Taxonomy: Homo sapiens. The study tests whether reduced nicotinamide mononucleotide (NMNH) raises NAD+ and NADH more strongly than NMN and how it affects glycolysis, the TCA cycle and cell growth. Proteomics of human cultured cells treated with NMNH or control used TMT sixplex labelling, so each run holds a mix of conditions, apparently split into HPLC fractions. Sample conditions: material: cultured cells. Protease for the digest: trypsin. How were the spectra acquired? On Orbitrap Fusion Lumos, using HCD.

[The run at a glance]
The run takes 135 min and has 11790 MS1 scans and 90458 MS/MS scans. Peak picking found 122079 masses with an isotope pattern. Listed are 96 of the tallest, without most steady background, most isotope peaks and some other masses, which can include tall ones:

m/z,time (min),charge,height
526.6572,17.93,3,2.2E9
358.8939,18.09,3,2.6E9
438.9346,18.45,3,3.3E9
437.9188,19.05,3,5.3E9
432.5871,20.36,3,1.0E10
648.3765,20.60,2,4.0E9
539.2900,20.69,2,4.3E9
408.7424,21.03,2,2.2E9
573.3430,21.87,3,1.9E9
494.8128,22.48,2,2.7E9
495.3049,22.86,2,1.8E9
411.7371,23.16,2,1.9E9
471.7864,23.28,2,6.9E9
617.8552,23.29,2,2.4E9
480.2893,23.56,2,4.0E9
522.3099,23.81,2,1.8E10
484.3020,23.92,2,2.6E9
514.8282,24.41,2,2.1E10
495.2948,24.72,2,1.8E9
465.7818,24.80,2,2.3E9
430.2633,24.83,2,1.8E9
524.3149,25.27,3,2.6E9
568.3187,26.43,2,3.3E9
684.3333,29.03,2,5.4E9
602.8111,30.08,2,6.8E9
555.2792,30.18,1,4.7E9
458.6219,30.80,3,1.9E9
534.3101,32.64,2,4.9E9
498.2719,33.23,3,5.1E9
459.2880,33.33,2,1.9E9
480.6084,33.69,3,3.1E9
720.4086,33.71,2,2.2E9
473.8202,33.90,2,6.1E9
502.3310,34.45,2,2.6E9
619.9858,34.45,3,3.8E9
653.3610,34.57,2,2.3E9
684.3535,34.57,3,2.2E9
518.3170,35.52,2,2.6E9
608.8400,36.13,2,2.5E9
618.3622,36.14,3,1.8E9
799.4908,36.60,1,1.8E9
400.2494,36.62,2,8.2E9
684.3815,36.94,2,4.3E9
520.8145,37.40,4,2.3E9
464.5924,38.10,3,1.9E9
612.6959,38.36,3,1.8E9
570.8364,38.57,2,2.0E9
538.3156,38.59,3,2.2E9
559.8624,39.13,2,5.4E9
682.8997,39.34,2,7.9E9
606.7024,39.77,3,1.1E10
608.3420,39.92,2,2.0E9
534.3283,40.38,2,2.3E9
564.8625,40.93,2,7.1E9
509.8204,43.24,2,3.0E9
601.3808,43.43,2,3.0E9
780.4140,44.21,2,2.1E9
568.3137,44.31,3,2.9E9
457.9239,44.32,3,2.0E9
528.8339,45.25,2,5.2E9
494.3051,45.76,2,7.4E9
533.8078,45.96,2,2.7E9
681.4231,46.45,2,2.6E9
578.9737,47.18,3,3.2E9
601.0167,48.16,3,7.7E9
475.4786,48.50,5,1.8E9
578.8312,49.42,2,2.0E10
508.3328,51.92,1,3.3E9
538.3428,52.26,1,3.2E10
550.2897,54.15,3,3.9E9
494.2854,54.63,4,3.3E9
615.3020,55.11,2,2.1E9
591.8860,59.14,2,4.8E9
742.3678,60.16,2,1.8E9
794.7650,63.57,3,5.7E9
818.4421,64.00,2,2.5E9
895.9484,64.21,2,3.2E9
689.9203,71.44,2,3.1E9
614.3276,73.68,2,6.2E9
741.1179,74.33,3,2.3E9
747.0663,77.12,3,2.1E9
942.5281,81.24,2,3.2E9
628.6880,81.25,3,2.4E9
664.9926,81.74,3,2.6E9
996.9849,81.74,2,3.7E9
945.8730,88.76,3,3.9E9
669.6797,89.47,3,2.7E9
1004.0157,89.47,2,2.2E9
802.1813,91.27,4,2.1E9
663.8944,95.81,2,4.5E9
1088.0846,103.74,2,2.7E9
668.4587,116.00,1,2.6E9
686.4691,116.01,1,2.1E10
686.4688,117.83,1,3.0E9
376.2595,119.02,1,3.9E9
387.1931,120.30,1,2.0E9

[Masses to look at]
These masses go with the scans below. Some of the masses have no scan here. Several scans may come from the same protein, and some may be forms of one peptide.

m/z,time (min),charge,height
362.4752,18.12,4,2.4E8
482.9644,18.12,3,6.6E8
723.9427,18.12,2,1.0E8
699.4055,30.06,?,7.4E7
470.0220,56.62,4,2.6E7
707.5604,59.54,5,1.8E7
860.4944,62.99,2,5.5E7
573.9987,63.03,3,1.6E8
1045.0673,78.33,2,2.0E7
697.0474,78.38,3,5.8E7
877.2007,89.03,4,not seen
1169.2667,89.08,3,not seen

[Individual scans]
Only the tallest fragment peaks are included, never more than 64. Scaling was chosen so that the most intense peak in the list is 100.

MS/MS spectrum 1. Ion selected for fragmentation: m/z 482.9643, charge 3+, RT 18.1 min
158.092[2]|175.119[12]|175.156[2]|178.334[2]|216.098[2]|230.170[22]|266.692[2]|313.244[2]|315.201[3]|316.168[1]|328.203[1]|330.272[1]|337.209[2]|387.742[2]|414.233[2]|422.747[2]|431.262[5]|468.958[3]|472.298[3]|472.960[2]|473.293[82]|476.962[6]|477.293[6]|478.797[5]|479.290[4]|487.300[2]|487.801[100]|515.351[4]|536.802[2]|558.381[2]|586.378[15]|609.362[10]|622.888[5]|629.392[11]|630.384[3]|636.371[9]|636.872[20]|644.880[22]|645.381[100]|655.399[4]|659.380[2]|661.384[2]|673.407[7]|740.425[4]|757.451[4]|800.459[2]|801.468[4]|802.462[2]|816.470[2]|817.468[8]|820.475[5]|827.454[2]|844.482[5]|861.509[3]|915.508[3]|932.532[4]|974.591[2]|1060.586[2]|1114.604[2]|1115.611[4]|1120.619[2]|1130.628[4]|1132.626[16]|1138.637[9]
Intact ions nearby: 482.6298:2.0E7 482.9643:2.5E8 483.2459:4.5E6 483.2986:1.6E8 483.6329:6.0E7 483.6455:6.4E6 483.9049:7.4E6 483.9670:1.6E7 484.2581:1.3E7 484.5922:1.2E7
Leading candidate: K(+229.16)DISQNK(+229.16)R [0.75] / (+229.16)-KDISQNK(+229.16)R [0.10]
Interpreted peaks (first sequence): y1-NH3 (158.09), y1 (175.12), int SQ (216.10), whole tag (230.17), y2 2+ (266.69), y3-NH3 2+ (315.20), b4-H2O 2+ (328.20), a1 (330.27), b4 2+ (337.21), y4 2+ (387.74), y5-NH3 2+ (422.75), y5 2+ (431.26), b2 (473.29), prec-H2O 3+ (476.96), prec-NH3 3+ (477.29), y6-H2O 2+ (478.80), y6-NH3 2+ (479.29), y6 2+ (487.80), y2-NH3 (515.35), y7-NH3 2+ (536.80), a3 (558.38), b3 (586.38), y3-NH3 (629.39), b4-H2O (655.40), b4 (673.41), y4-NH3 (757.45), b5 (801.47), y5-NH3 (844.48), y5 (861.51), b6 (915.51), y6 (974.59)

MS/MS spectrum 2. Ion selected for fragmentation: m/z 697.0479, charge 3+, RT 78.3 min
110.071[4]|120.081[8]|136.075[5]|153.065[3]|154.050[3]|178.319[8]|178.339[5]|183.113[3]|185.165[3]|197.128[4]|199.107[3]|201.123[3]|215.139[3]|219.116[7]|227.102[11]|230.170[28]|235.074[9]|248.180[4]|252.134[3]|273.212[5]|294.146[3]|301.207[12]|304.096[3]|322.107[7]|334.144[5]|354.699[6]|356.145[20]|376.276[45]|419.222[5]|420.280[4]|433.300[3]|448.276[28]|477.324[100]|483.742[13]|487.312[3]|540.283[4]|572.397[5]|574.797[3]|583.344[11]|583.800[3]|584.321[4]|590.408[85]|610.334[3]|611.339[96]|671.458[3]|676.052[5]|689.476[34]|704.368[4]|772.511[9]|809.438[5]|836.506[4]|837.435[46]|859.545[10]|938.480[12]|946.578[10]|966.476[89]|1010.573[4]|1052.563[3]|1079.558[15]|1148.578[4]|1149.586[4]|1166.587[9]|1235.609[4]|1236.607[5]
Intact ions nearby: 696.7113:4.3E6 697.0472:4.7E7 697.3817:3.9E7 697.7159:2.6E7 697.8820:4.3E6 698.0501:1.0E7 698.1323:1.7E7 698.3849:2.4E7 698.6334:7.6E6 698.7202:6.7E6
Leading candidate: (+229.16)-AFYPEEISSM(+15.99)VLTK(+229.16) [0.99]
Interpreted peaks: immonium F (120.08), immonium Y (136.08), int IS-H2O (183.11), int LT-H2O (197.13), int PE-CO (199.11), int IS (201.12), int LT (215.14), int PE (227.10), whole tag (230.17), int SM(+15.99) (235.07), a1 (273.21), b1 (301.21), int SSM(+15.99)-H2O (304.10), int SSM(+15.99) (322.11), int SM(+15.99)V (334.14), int PEE (356.15), y1 (376.28), a2 (420.28), b2 (448.28), y2 (477.32), y3-H2O (572.40), a3 (583.34), y3 (590.41), b3 (611.34), y4 (689.48), y5-CH4SO (772.51), a5 (809.44), y5 (836.51), b5 (837.44), y6-CH4SO (859.55), a6 (938.48), y7-CH4SO (946.58), b6 (966.48), y7 (1010.57), b7 (1079.56), b8-H2O (1148.58), b8-H2O isotope (1149.59), b8 (1166.59), b9-H2O (1235.61), b9-H2O isotope (1236.61)

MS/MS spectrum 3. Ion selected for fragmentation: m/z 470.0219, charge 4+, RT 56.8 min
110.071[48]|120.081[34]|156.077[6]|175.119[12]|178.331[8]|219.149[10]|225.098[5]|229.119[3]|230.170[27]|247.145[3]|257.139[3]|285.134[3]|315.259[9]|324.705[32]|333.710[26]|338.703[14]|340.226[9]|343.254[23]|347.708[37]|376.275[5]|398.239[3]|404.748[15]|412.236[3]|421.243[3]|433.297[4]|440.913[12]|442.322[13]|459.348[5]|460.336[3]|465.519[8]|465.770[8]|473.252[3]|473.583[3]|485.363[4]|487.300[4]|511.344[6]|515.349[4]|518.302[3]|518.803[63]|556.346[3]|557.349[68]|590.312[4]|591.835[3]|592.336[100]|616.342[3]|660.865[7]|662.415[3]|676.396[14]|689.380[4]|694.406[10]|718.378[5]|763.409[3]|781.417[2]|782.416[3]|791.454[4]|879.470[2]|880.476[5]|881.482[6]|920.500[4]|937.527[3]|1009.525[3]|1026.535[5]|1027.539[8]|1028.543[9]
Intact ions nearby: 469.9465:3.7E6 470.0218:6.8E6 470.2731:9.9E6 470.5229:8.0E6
Leading candidate: (+229.16)-LVN(+0.98)HFVEEFK(+229.16)R [0.99]
Interpreted peaks: immonium H (110.07), immonium F (120.08), y1 (175.12), int FV-CO (219.15), int VE (229.12), whole tag (230.17), int FV (247.15), int HF-CO (257.14), int HF (285.13), a1 (315.26), b4-H2O 2+ (338.70), y3 2+ (340.23), b1 (343.25), b4 2+ (347.71), y4 2+ (404.75), b5-H2O 2+ (412.24), b5 2+ (421.24), y8 3+ (440.91), b2 (442.32), prec-H2O 4+ (465.52), prec-NH3 4+ (465.77), y2-NH3 (515.35), y6 2+ (518.80), b3 (557.35), y7 2+ (592.34), y8 2+ (660.87), y3-NH3 (662.42), b4-H2O (676.40), b4 (694.41), y9 2+ (718.38), y4-NH3 (791.45), y5-NH3 (920.50), y5 (937.53)

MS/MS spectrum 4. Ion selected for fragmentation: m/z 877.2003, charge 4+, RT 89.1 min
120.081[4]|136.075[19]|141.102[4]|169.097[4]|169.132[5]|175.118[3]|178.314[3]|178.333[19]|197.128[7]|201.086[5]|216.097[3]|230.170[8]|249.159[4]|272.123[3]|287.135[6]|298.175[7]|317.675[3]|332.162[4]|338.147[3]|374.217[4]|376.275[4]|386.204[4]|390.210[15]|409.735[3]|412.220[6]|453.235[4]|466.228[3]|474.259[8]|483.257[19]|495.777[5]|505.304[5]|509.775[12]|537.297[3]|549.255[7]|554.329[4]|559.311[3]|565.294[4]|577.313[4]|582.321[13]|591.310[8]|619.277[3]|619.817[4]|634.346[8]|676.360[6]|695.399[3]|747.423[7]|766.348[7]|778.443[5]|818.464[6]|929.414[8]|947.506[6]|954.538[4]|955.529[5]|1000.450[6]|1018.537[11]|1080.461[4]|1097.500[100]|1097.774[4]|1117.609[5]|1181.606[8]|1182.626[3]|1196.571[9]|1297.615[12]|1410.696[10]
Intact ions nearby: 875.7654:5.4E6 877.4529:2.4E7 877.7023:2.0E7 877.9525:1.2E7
Leading candidate: M(+15.99)K(+229.16)EIAEAYLGYPVTNAVITVPAYFNDSQR [0.98]
Interpreted peaks: immonium F (120.08), immonium Y (136.08), int PA-CO (141.10), int PA (169.10), int PV-CO (169.13), y1 (175.12), int PV (197.13), int AE (201.09), int TN (216.10), whole tag (230.17), int AEA (272.12), int TNA (287.14), int PVT (298.18), b3 2+ (317.68), int PAY (332.16), b4 2+ (374.22), int VTNA (386.20), y3 (390.21), b5 2+ (409.74), int PVTN (412.22), b6 2+ (474.26), int PVTNA (483.26), b2 (505.30), b7 2+ (509.78), y9 2+ (549.26), int PVTNAV (582.32), b8 2+ (591.31), y5 (619.28), b3 (634.35), b10 2+ (676.36), b4 (747.42), y6 (766.35), b5 (818.46), y7 (929.41), b6 (947.51), y8 (1000.45), b7 (1018.54), y9 (1097.50), b8-CH4SO (1117.61), b8 (1181.61), y10 (1196.57), y11 (1297.62), y12 (1410.70)

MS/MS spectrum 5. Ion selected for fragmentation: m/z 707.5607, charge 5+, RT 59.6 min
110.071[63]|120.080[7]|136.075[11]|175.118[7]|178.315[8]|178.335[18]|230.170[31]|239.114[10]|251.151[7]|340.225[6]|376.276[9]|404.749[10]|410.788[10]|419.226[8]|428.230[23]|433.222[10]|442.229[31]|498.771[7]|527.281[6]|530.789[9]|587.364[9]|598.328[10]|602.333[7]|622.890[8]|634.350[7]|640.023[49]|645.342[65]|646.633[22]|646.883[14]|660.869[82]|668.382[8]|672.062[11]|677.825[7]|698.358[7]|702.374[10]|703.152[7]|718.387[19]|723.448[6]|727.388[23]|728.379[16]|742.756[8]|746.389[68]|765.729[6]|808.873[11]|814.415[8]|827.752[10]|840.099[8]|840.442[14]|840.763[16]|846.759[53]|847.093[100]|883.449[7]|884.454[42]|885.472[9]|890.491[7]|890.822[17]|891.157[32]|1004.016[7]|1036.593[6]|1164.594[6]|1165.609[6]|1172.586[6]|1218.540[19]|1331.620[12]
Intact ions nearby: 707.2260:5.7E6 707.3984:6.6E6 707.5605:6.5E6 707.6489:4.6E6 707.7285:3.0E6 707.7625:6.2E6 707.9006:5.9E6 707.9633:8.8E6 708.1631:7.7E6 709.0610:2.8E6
Against scan 3, the neutral mass is about 1656.71 Da heavier. The peaks in common include scan 3's y1, y3 2+, y4 2+, y8 2+ and y9 2+.
Leading candidate: (+229.16)-ATAGDTHLGGEDFDNRLVN(+0.98)HFVEEFK(+229.16)R [0.80] / (+229.16)-ATAGDTHLGGEDFDN(+0.98)RLVNHFVEEFK(+229.16)R [0.15]
Interpreted peaks (first sequence): immonium H (110.07), immonium F (120.08), y1 (175.12), whole tag (230.17), int TH (239.11), int HL (251.15), y3 2+ (340.23), y4 2+ (404.75), b7-H2O 2+ (433.22), b7 2+ (442.23), b8 2+ (498.77), b9 2+ (527.28), y13 3+ (640.02), b5 (645.34), y8 2+ (660.87), b12 2+ (677.83), y9 2+ (718.39), y15 3+ (727.39), b6-H2O (728.38), b6 (746.39), y16 3+ (765.73), b14 2+ (808.87), y18 3+ (827.75), y19 3+ (846.76), y19 3+ isotope (847.09), b7 (883.45), y20 3+ (884.45), y6 (1036.59)

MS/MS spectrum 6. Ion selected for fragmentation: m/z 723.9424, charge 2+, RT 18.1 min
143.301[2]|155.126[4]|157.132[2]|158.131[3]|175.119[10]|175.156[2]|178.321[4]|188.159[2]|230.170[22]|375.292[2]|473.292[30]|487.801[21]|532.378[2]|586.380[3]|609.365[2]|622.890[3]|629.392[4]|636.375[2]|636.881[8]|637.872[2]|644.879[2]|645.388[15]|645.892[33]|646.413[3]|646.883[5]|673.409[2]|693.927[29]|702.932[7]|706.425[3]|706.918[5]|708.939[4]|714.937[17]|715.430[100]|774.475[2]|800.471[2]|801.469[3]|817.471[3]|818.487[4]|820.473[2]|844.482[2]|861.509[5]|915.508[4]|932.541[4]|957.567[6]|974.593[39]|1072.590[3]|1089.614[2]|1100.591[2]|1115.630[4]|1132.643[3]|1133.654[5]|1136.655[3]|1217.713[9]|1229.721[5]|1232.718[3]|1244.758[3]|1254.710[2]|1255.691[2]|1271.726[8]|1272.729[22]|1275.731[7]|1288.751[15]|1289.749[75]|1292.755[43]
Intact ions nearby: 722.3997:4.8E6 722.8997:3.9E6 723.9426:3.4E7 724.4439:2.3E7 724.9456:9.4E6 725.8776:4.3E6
Leading candidate: (+229.16)-KDISQNK(+229.16)R [0.85] / K(+229.16)DISQNK(+229.16)R [0.05]
Interpreted peaks (first sequence): y1 (175.12), whole tag (230.17), b2 (473.29), y6 2+ (487.80), y2 (532.38), b3 (586.38), y3-NH3 (629.39), b7 2+ (636.88), y3 (646.41), b4 (673.41), prec-H2O 2+ (714.94), prec-NH3 2+ (715.43), y4 (774.48), b5 (801.47), y5-NH3 (844.48), y5 (861.51), b6 (915.51), y6-NH3 (957.57), y6 (974.59), y7-NH3 (1072.59), y7 (1089.61)

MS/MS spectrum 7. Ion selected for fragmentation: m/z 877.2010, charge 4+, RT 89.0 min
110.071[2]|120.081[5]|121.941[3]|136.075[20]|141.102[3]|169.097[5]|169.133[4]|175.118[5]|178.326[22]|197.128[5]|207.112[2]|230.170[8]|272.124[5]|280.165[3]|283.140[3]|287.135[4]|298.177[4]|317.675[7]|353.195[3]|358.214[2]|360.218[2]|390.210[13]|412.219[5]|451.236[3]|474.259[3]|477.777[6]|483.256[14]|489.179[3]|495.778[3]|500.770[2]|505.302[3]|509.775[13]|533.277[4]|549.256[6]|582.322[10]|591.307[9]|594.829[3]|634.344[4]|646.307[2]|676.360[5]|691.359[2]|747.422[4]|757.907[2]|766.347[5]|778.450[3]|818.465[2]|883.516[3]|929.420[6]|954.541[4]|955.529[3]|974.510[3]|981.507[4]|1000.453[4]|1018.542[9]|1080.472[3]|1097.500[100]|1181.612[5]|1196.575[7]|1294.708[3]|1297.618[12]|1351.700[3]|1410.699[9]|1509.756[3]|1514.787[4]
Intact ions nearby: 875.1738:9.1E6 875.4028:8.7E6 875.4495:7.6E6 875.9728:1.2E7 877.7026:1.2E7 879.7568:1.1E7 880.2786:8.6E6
The same precursor as scan 4 and at about the same time. Shared peaks include scan 4's y6, y7, y8, y9, y9 2+, y10, y11 and y12.
Leading candidate: M(+15.99)K(+229.16)EIAEAYLGYPVTNAVITVPAYFNDSQR [0.99]
Interpreted peaks: immonium F (120.08), immonium Y (136.08), int PA-CO (141.10), int PA (169.10), int PV-CO (169.13), y1 (175.12), int PV (197.13), whole tag (230.17), int AEA (272.12), int PVT-H2O (280.17), int TNA (287.14), int PVT (298.18), b3 2+ (317.68), y3 (390.21), int PVTN (412.22), b6 2+ (474.26), int PVTNA (483.26), b7-H2O 2+ (500.77), b2 (505.30), b7 2+ (509.78), y9 2+ (549.26), int PVTNAV (582.32), b8 2+ (591.31), b3 (634.34), b10 2+ (676.36), b4 (747.42), y6 (766.35), b5 (818.47), y7 (929.42), b7-CH4SO (954.54), y8 (1000.45), b7 (1018.54), y9-NH3 (1080.47), y9 (1097.50), b8 (1181.61), y10 (1196.58), b9 (1294.71), y11 (1297.62), b10 (1351.70), y12 (1410.70), y13 (1509.76), b11 (1514.79)

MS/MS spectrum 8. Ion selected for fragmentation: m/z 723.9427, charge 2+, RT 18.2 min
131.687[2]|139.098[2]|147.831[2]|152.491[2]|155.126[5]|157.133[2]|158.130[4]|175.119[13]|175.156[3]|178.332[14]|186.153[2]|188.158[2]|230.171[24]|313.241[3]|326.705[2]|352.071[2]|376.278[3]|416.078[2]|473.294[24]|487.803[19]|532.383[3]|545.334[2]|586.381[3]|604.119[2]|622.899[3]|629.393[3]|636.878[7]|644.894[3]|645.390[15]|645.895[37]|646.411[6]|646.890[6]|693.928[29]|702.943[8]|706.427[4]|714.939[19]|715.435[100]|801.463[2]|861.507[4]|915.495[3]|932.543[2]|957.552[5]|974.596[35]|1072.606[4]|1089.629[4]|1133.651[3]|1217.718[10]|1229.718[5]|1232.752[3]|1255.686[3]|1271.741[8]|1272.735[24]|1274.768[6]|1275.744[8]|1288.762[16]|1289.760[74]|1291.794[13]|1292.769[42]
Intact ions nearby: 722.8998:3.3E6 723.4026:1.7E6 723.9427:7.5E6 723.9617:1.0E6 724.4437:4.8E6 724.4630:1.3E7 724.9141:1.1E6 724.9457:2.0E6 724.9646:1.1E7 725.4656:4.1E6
The same precursor as scan 6 and at about the same time. The peaks in common include scan 6's b7 2+, y1, y2, y3, y5, y6, y6 2+ and y7.
Leading candidate: (+229.16)-KDISQNK(+229.16)R [0.50] / K(+229.16)DISQNK(+229.16)R [0.05]
Interpreted peaks (first sequence): y1 (175.12), whole tag (230.17), b2 (473.29), y6 2+ (487.80), y2 (532.38), b3 (586.38), y3-NH3 (629.39), b7 2+ (636.88), y3 (646.41), prec-H2O 2+ (714.94), prec-NH3 2+ (715.44), b5 (801.46), y5 (861.51), b6 (915.50), y6-NH3 (957.55), y6 (974.60), y7-NH3 (1072.61), y7 (1089.63)

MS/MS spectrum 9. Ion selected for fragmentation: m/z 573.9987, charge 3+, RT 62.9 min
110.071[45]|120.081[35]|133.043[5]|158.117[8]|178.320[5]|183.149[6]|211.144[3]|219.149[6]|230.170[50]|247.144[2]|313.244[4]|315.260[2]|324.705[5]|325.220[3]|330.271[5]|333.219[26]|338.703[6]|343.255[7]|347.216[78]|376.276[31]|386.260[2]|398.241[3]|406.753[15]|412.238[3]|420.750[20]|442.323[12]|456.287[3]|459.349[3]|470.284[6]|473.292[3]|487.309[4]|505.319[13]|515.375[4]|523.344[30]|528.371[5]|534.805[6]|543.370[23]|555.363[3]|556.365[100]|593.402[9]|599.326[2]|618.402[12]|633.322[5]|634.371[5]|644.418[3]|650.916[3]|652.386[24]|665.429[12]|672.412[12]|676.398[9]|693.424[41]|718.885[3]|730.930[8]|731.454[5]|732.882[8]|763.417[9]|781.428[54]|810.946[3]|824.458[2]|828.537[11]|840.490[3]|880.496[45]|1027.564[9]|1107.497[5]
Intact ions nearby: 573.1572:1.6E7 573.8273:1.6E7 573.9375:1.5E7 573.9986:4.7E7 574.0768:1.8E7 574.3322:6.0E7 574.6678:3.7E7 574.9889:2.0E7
Leading candidate: (+229.16)-LVNHFVEEFK(+229.16) [0.99]
Interpreted peaks: immonium H (110.07), immonium F (120.08), int FV-CO (219.15), whole tag (230.17), int FV (247.14), a1 (315.26), b4-NH3 2+ (338.70), b1 (343.26), b4 2+ (347.22), y1 (376.28), b5-NH3 2+ (412.24), b5 2+ (420.75), b2 (442.32), b6 2+ (470.28), y2 (523.34), a3 (528.37), b7 2+ (534.81), b3 (556.37), b8 2+ (599.33), y3-H2O (634.37), y3 (652.39), a4 (665.43), b4-NH3 (676.40), b4 (693.42), y4-H2O (763.42), y4 (781.43), b5 (840.49), y5 (880.50), y6 (1027.56)

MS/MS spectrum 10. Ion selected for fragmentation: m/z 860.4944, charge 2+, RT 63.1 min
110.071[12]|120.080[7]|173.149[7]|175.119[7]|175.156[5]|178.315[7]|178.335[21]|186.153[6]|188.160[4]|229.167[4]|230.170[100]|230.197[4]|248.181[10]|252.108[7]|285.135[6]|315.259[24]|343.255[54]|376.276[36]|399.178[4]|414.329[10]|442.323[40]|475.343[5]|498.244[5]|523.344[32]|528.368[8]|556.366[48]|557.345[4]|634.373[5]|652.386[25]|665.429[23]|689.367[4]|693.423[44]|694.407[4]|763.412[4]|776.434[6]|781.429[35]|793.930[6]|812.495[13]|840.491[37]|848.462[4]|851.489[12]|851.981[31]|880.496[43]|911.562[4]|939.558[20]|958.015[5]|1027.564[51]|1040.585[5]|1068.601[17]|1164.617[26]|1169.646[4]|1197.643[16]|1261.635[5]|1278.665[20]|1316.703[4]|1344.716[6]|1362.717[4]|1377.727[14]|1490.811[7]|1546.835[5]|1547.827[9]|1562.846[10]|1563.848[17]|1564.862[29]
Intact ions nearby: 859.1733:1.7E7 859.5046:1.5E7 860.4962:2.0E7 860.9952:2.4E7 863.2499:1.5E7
The same neutral mass as scan 9, at another charge and at about the same time. The peaks in common include that scan's b4, b5, y1, y2, y3, y4, y5 and y6.
Leading candidate: (+229.16)-LVNHFVEEFK(+229.16) [0.99]
Interpreted peaks: immonium H (110.07), immonium F (120.08), whole tag (230.17), int NH (252.11), int HF (285.14), a1 (315.26), b1 (343.26), y1 (376.28), int NHF (399.18), a2 (414.33), b2 (442.32), int VNHF (498.24), y2 (523.34), a3 (528.37), b3 (556.37), y3-H2O (634.37), y3 (652.39), a4 (665.43), y9 2+ (689.37), b4 (693.42), y4-H2O (763.41), y4 (781.43), a5 (812.50), b5 (840.49), prec-H2O 2+ (851.49), prec-NH3 2+ (851.98), y5 (880.50), a6 (911.56), b6 (939.56), y6 (1027.56), b7 (1068.60), y7 (1164.62), a8 (1169.65), b8 (1197.64), y8-NH3 (1261.64), y8 (1278.67), b9 (1344.72), y9 (1377.73)

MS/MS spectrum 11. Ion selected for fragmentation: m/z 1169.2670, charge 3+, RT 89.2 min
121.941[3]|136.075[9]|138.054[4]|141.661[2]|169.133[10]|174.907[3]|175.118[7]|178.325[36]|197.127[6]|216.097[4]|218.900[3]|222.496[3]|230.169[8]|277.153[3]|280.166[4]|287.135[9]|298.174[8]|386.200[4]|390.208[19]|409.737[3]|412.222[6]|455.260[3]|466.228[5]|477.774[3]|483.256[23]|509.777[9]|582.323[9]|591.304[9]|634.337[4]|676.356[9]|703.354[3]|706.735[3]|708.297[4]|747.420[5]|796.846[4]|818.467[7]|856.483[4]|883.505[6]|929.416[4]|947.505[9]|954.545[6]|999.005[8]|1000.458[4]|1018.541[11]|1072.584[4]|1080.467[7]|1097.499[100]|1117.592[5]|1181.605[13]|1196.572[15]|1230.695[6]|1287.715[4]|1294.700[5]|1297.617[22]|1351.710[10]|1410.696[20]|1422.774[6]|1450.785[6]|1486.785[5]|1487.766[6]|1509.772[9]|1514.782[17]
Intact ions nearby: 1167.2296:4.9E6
The same neutral mass as scan 7, at another charge and at about the same time. Shared peaks include that scan's y3, y7, y8, y9, y10, y11, y12 and y13.
Leading candidate: M(+15.99)K(+229.16)EIAEAYLGYPVTNAVITVPAYFNDSQR [0.99]
Interpreted peaks: immonium Y (136.08), int PV-CO (169.13), y1 (175.12), int PV (197.13), int TN (216.10), whole tag (230.17), int YL (277.15), int PVT-H2O (280.17), int TNA (287.14), int PVT (298.17), int VTNA (386.20), y3 (390.21), b5 2+ (409.74), int PVTN (412.22), int PVTNA (483.26), b7 2+ (509.78), int PVTNAV (582.32), b8 2+ (591.30), b3 (634.34), b10 2+ (676.36), int PAYFND (708.30), b4 (747.42), b5 (818.47), b6-CH4SO (883.51), y7 (929.42), b6 (947.51), b7-CH4SO (954.55), b16 2+ (999.01), y8 (1000.46), b7 (1018.54), y9-NH3 (1080.47), y9 (1097.50), b8 (1181.61), y10 (1196.57), b9-CH4SO (1230.70), b10-CH4SO (1287.72), b9 (1294.70), y11 (1297.62), b10 (1351.71), y12 (1410.70), a11 (1486.79), y13 (1509.77), b11 (1514.78)

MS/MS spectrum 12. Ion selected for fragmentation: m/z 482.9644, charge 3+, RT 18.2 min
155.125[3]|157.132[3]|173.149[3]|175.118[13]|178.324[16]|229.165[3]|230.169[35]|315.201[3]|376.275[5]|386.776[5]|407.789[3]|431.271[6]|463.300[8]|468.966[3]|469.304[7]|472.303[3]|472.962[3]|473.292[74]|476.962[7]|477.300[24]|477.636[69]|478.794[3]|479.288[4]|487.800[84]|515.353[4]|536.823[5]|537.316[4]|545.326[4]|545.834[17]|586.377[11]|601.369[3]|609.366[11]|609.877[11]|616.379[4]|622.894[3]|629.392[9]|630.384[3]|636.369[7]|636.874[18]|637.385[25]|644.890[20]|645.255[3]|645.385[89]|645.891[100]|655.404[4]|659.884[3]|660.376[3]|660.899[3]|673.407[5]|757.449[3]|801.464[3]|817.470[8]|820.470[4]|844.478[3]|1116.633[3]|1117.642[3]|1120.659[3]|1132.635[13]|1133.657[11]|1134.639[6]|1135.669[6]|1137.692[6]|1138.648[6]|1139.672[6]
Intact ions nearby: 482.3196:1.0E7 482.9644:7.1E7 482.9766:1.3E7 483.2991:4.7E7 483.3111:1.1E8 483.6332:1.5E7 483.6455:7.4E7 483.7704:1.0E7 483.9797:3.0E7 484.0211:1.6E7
Same neutral mass as scan 6, in a different charge state and at about the same time. A modification may sit on another residue here, which would move the fragments between the two sites. The peaks in common include that scan's b2, b3, b4, b5, y1 and y6 2+.
Leading candidate: K(+229.16)DISQNK(+229.16)R [0.70]
Interpreted peaks: y1 (175.12), whole tag (230.17), y3-NH3 2+ (315.20), b2 (473.29), prec-H2O 3+ (476.96), y6-H2O 2+ (478.79), y6-NH3 2+ (479.29), y6 2+ (487.80), y2-NH3 (515.35), b3 (586.38), y3-NH3 (629.39), b4 (673.41), y4-NH3 (757.45), b5 (801.46), y5-NH3 (844.48)

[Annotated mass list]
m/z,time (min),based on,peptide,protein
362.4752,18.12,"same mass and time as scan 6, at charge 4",(+229.16)-KDISQNK(+229.16)R (site uncertain),HSPA1A (or a close relative)
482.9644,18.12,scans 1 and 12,K(+229.16)DISQNK(+229.16)R (site uncertain),HSPA1A (or a close relative)
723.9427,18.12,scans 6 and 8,(+229.16)-KDISQNK(+229.16)R (site uncertain),HSPA1A (or a close relative)
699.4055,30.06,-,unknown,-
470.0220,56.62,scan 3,(+229.16)-LVN(+0.98)HFVEEFK(+229.16)R,HSPA1A
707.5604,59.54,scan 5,(+229.16)-ATAGDTHLGGEDFDNRLVN(+0.98)HFVEEFK(+229.16)R (site uncertain),HSPA1A
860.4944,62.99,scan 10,(+229.16)-LVNHFVEEFK(+229.16),HSPA1A
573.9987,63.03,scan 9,(+229.16)-LVNHFVEEFK(+229.16),HSPA1A
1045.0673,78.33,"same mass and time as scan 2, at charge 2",(+229.16)-AFYPEEISSM(+15.99)VLTK(+229.16),HSPA1A (or a close relative)
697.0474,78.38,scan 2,(+229.16)-AFYPEEISSM(+15.99)VLTK(+229.16),HSPA1A (or a close relative)
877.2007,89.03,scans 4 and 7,M(+15.99)K(+229.16)EIAEAYLGYPVTNAVITVPAYFNDSQR,HSPA1A
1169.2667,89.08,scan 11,M(+15.99)K(+229.16)EIAEAYLGYPVTNAVITVPAYFNDSQR,HSPA1A

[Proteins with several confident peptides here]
- Scans 1, 2, 3, 4, 5, 6, 7, 9, 10 and 11: 6 peptides of Heat shock 70 kDa protein 1A (HSPA1A, P0DMV8). These scans cover residues 113-155, 221-247 and 251-258 of its 641 residues. 2 of the peptides could also come from a close relative. Scans 8 and 12 may belong here too.